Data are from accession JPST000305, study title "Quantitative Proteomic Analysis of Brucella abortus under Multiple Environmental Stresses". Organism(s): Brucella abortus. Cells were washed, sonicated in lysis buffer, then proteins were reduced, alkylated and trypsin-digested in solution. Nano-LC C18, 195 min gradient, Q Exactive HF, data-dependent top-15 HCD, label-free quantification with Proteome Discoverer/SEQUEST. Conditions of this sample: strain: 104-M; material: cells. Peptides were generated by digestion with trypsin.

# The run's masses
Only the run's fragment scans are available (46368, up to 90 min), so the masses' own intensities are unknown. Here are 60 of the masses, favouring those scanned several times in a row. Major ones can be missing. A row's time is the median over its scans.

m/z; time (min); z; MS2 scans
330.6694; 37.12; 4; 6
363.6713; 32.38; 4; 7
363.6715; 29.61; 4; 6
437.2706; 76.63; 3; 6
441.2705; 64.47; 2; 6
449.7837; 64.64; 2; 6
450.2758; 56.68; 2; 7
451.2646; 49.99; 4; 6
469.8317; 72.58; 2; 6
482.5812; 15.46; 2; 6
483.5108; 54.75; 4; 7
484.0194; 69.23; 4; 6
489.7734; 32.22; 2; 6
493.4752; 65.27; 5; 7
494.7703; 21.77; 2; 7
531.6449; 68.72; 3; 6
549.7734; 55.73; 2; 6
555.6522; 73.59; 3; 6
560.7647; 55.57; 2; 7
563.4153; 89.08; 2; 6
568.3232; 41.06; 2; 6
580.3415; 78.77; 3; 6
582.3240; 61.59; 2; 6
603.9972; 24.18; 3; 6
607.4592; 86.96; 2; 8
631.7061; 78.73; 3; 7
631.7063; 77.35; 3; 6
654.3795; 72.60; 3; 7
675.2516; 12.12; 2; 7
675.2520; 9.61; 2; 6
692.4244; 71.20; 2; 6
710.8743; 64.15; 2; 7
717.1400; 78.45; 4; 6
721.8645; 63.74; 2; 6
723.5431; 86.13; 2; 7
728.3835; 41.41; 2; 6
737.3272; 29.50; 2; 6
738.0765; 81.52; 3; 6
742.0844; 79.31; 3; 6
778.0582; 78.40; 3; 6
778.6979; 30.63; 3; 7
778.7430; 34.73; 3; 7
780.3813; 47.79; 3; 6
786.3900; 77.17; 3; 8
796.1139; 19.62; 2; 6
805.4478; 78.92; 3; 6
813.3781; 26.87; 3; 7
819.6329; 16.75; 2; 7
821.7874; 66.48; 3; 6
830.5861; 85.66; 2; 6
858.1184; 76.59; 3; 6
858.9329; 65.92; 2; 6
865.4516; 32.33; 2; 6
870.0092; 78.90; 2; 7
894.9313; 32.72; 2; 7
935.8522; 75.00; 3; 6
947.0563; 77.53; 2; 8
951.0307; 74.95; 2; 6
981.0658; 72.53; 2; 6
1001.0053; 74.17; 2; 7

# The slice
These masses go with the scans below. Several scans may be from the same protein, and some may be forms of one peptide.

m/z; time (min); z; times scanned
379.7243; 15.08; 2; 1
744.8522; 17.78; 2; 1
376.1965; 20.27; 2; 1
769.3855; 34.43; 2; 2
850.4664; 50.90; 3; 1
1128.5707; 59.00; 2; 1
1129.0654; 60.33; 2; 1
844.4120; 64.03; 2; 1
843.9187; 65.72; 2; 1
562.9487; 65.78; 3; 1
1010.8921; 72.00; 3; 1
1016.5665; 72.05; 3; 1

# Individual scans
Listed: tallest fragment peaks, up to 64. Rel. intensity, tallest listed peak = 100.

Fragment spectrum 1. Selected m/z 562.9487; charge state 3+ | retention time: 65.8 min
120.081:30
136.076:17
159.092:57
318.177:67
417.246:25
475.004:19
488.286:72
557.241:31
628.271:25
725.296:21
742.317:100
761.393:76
Candidates: {"C[+57.0215]PGELANLASWAVNGK": 0.90}
Protein: Outer membrane lipoprotein omp19 (omp19, P0C109)
Labelled peaks:
318.177 → y3
417.246 → y4
488.286 → y5
761.393 → y7
557.241 → b5
628.271 → b6
742.317 → b7
725.296 → b7-NH3
159.092 → immonium W

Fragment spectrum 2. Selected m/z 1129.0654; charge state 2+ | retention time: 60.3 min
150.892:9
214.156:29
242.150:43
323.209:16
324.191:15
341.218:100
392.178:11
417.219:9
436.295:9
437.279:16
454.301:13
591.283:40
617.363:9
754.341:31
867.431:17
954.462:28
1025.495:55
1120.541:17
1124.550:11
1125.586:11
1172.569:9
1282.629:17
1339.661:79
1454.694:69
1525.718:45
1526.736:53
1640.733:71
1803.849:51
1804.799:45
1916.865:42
Candidates: {"QLVLYDAN[+0.9840]GGTVASLYSSGQGR": 0.99}
Protein: Outer membrane lipoprotein omp19 (omp19, P0C109)
Labelled peaks:
417.219 → y4
591.283 → y6
754.341 → y7
867.431 → y8
954.462 → y9
1025.495 → y10
1124.550 → y11
1282.629 → y13
1339.661 → y14
1454.694 → y15
1525.718 → y16
1640.733 → y17
1803.849 → y18
1916.865 → y19
242.150 → b2
341.218 → b3
454.301 → b4
617.363 → b5
323.209 → b3-H2O
324.191 → b3-NH3
436.295 → b4-H2O
437.279 → b4-NH3
214.156 → a2
1120.541 → parent-NH3^2
392.178 → LYD internal

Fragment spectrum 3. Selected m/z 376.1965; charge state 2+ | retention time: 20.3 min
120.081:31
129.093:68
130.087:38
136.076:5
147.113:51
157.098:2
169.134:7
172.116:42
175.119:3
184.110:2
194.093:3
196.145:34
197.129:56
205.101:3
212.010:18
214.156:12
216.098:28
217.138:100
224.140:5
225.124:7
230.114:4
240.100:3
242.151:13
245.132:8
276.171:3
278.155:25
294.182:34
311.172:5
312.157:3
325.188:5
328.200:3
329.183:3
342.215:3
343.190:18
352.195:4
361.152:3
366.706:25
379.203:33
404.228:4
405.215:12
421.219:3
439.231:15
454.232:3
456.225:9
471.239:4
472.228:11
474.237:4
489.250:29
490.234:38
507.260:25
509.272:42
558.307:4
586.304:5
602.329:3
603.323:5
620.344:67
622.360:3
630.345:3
Candidates: no confident match

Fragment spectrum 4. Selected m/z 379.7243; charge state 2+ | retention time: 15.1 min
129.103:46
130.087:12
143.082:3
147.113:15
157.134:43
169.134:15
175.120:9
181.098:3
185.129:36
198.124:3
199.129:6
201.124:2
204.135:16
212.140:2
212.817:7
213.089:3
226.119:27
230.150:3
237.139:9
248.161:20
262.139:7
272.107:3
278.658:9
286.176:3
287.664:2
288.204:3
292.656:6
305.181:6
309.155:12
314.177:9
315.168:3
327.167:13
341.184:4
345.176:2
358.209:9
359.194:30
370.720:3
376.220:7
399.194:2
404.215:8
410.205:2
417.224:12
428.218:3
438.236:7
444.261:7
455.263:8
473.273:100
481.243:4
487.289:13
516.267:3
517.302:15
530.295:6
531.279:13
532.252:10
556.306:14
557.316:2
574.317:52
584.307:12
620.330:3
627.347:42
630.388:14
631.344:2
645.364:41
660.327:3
Candidates: {"IATPQTK": 0.99}
Protein: Outer membrane lipoprotein omp19 (omp19, P0C109)
Labelled peaks:
147.113 → y1
248.161 → y2
376.220 → y3
473.273 → y4
237.139 → y4^2
574.317 → y5
287.664 → y5^2
185.129 → b2
286.176 → b3
129.103 → y1-H2O
130.087 → y1-NH3
230.150 → y2-H2O
358.209 → y3-H2O
359.194 → y3-NH3
455.263 → y4-H2O
556.306 → y5-H2O
278.658 → y5-H2O^2
627.347 → y6-H2O
314.177 → y6-H2O^2
157.134 → a2
370.720 → parent-H2O^2
198.124 → PQ-CO internal
226.119 → PQ internal
309.155 → TPQ-H2O internal
327.167 → TPQ internal
428.218 → TPQT internal

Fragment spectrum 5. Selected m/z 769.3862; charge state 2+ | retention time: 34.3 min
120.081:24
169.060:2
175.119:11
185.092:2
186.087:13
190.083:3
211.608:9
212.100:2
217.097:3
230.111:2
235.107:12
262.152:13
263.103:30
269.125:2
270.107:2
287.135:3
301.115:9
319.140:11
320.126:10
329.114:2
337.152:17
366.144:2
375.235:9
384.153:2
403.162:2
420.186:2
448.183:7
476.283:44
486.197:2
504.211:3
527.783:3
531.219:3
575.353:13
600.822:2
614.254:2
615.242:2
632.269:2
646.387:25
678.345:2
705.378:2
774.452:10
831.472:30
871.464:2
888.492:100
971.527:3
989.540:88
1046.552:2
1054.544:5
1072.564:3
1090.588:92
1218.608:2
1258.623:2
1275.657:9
Candidates: {"FDGQTTGGQAVTLSR": 0.99}
Protein: Outer membrane lipoprotein omp19 (omp19, P0C109)
Labelled peaks:
175.119 → y1
262.152 → y2
375.235 → y3
476.283 → y4
575.353 → y5
646.387 → y6
774.452 → y7
831.472 → y8
888.492 → y9
989.540 → y10
1090.588 → y11
1275.657 → y13
263.103 → b2
320.126 → b3
448.183 → b4
871.464 → y9-NH3
971.527 → y10-H2O
600.822 → y12-H2O^2
531.219 → b5-H2O
632.269 → b6-H2O
1258.623 → b13-H2O
235.107 → a2
420.186 → a4
186.087 → GQ internal
269.125 → GQT-H2O internal
287.135 → GQT internal
301.115 → DGQ internal
120.081 → immonium F

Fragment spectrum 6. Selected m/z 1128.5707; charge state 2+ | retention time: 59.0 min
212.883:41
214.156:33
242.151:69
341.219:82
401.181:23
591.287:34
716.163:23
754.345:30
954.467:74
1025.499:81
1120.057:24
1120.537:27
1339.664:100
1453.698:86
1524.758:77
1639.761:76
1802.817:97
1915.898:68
Compared with scan 2, the neutral mass is about 0.99 Da lighter. The peaks in common include scan 2's b2, b3, y6, y7, y9, y10 and y14. Shifted by that mass: scan 2's y15 to 1453.698, y16 to 1524.758, y17 to 1639.761, y19 to 1915.898.
Candidates: {"QLVLYDANGGTVASLYSSGQGR": 0.99}
Protein: Outer membrane lipoprotein omp19 (omp19, P0C109)
Labelled peaks:
591.287 → y6
754.345 → y7
954.467 → y9
1025.499 → y10
1339.664 → y14
1453.698 → y15
1524.758 → y16
1639.761 → y17
1802.817 → y18
1915.898 → y19
242.151 → b2
341.219 → b3
214.156 → a2
1120.057 → parent-NH3^2

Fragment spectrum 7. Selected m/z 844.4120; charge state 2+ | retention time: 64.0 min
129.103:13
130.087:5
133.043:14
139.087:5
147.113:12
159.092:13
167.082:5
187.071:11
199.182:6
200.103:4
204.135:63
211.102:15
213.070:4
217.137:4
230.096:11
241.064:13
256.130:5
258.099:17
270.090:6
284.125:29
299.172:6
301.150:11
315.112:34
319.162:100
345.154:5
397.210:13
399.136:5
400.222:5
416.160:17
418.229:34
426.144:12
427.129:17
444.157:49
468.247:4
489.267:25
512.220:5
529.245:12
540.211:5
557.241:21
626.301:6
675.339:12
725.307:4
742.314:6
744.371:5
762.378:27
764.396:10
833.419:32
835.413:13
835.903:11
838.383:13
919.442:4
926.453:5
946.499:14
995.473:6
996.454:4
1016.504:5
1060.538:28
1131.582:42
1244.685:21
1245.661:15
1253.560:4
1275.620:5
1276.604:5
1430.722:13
Against scan 1, the neutral mass is about 0.99 Da heavier. The peaks in common include scan 1's b5 and b7. Moved by the same mass: that scan's y3 to 319.162, y4 to 418.229, y5 to 489.267, y7 to 762.378.
Candidates: {"C[+57.0215]PGELANLASWAVN[+0.9840]GK": 0.99}
Protein: Outer membrane lipoprotein omp19 (omp19, P0C109)
Labelled peaks:
147.113 → y1
204.135 → y2
319.162 → y3
418.229 → y4
489.267 → y5
675.339 → y6
762.378 → y7
833.419 → y8
946.499 → y9
1060.538 → y10
1131.582 → y11
1244.685 → y12
1430.722 → y14
764.396 → y15^2
315.112 → b3
444.157 → b4
557.241 → b5
742.314 → b7
926.453 → b9
129.103 → y1-H2O
130.087 → y1-NH3
301.150 → y3-H2O
400.222 → y4-H2O
744.371 → y7-H2O
426.144 → b4-H2O
838.383 → b8-NH3
995.473 → b10-H2O
996.454 → b10-NH3
1253.560 → b12-NH3
133.043 → a1
230.096 → a2
416.160 → a4
529.245 → a5
835.413 → parent-H2O^2
835.903 → parent-NH3^2
187.071 → GE internal
284.125 → PGE internal
299.172 → LAN internal
345.154 → ASW internal
397.210 → PGEL internal
468.247 → PGELA internal
159.092 → immonium W

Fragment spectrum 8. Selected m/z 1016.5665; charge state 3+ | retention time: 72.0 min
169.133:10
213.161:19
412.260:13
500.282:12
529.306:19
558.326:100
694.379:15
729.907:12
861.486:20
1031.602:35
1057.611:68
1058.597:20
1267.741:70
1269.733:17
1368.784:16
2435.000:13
Candidates: {"VIIAGAGGAAHLPGMAAAM[+15.9949]TPLPVFGVPVQSK picked at isotope +3": 0.85}
Protein: N5-carboxyaminoimidazole ribonucleotide mutase (purE, Q57BD7)
Labelled peaks:
558.326 → y5
861.486 → y8
1057.611 → y10
529.306 → y10^2
1267.741 → y12
1368.784 → y13
213.161 → b2
1031.602 → b12
694.379 → b16^2
729.907 → b17^2

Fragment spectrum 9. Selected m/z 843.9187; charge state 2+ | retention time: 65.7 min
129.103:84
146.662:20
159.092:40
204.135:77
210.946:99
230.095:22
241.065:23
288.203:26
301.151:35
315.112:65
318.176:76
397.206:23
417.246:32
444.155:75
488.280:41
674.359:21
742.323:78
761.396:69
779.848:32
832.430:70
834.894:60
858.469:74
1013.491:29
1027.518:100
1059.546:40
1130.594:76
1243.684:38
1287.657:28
The same neutral mass as scan 1, at another charge and at about the same time. Recurring here: that scan's b7, y3, y4, y5 and y7.
Candidates: {"C[+57.0215]PGELANLASWAVNGK": 0.99}
Protein: Outer membrane lipoprotein omp19 (omp19, P0C109)
Labelled peaks:
204.135 → y2
318.176 → y3
417.246 → y4
488.280 → y5
674.359 → y6
761.396 → y7
832.430 → y8
1059.546 → y10
1130.594 → y11
1243.684 → y12
315.112 → b3
444.155 → b4
742.323 → b7
1013.491 → b10
129.103 → y1-H2O
301.151 → y3-NH3
230.095 → a2
397.206 → PGEL internal
159.092 → immonium W

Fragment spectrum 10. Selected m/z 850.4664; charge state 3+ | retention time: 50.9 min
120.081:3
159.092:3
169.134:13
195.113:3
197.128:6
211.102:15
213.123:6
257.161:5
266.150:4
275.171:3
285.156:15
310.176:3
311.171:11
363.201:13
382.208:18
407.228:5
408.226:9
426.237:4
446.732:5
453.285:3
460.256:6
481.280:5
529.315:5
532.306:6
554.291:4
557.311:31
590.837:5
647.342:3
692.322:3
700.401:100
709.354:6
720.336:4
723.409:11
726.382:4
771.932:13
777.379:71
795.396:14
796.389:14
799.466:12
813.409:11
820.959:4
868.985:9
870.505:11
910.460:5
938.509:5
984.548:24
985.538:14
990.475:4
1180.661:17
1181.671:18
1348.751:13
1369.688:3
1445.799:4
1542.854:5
Candidates: {"LGNLDNVSPPPPPAPVNAVPAGTVQK": 0.99}
Protein: Outer membrane lipoprotein omp19 (omp19, P0C109)
Labelled peaks:
275.171 → y2
532.306 → y5
700.401 → y7
799.466 → y8
870.505 → y9
984.548 → y10
1180.661 → y12
590.837 → y12^2
1348.751 → y14
1445.799 → y15
723.409 → y15^2
1542.854 → y16
771.932 → y16^2
868.985 → y18^2
285.156 → b3
726.382 → b7
813.409 → b8
910.460 → b9
1369.688 → b14
709.354 → b7-NH3
795.396 → b8-H2O
796.389 → b8-NH3
990.475 → b10-NH3
257.161 → a3
169.134 → PV-CO internal
195.113 → PP internal
197.128 → PV internal
266.150 → PPA internal
311.171 → PVN internal
363.201 → PPPA internal
382.208 → APVN internal
426.237 → PAGTV internal
460.256 → PPPPA internal
554.291 → PAGTVQ internal
557.311 → PPPPPA internal
1181.671 → y12+i

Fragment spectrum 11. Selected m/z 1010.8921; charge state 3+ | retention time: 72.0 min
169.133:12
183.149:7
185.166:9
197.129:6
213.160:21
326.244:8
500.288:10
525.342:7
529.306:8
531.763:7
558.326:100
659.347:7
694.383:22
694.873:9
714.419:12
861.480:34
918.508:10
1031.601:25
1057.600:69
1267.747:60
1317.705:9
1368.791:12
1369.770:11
Candidates: {"VIIAGAGGAAHLPGMAAAMTPLPVFGVPVQSK picked at isotope +2": 0.90}
Protein: N5-carboxyaminoimidazole ribonucleotide mutase (purE, Q57BD7)
Labelled peaks:
558.326 → y5
714.419 → y7
861.480 → y8
1057.600 → y10
529.306 → y10^2
1267.747 → y12
1368.791 → y13
213.160 → b2
326.244 → b3
525.342 → b6
918.508 → b11
1031.601 → b12
694.383 → b16^2
185.166 → a2
169.133 → PV-CO internal
197.129 → PV internal
500.288 → PVFGV internal

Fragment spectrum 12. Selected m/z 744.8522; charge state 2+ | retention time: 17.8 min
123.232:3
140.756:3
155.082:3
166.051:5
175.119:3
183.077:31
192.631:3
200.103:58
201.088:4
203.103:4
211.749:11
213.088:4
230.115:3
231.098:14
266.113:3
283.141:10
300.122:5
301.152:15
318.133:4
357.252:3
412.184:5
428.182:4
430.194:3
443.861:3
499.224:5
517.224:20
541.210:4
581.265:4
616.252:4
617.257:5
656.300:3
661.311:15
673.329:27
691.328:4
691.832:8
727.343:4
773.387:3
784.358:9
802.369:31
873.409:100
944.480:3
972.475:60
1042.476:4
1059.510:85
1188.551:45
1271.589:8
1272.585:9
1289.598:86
Candidates: {"AQTESVAERPSNEA": 0.99}
Protein: N5-carboxyaminoimidazole ribonucleotide mutase (purE, Q57BD7)
Labelled peaks:
673.329 → y6
802.369 → y7
873.409 → y8
1059.510 → y10
1188.551 → y11
1289.598 → y12
200.103 → b2
301.152 → b3
430.194 → b4
517.224 → b5
972.475 → b9
201.088 → y2-H2O
656.300 → y6-NH3
784.358 → y7-H2O
1042.476 → y10-NH3
1271.589 → y12-H2O
1272.585 → y12-NH3
183.077 → b2-NH3
283.141 → b3-H2O
412.184 → b4-H2O
691.328 → b13-H2O^2
944.480 → a9
203.103 → TE-CO internal
213.088 → TE-H2O internal
230.115 → QT internal
231.098 → TE internal

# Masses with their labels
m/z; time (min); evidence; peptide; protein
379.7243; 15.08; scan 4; IATPQTK; omp19
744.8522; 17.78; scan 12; AQTESVAERPSNEA; purE
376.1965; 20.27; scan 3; unknown; -
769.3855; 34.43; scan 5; FDGQTTGGQAVTLSR; omp19
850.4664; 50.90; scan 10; LGNLDNVSPPPPPAPVNAVPAGTVQK; omp19
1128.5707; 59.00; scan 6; QLVLYDANGGTVASLYSSGQGR; omp19
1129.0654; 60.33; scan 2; QLVLYDAN[+0.9840]GGTVASLYSSGQGR; omp19
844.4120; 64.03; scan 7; C[+57.0215]PGELANLASWAVN[+0.9840]GK; omp19
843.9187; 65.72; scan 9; C[+57.0215]PGELANLASWAVNGK; omp19
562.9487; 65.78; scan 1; C[+57.0215]PGELANLASWAVNGK; omp19
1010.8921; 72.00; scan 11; VIIAGAGGAAHLPGMAAAMTPLPVFGVPVQSK picked at isotope +2; purE
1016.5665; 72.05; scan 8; VIIAGAGGAAHLPGMAAAM[+15.9949]TPLPVFGVPVQSK picked at isotope +3; purE

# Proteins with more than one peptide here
- Scans 1, 2, 4, 5, 6, 7, 9 and 10: 5 peptides of Outer membrane lipoprotein omp19 (omp19, P0C109). These scans cover residues 26-51, 107-113 and 125-177 of its 177 residues.
- Scans 8, 11 and 12: 2 peptides of N5-carboxyaminoimidazole ribonucleotide mutase (purE, Q57BD7). These scans cover residues 60-91 and 149-162 of its 162 residues.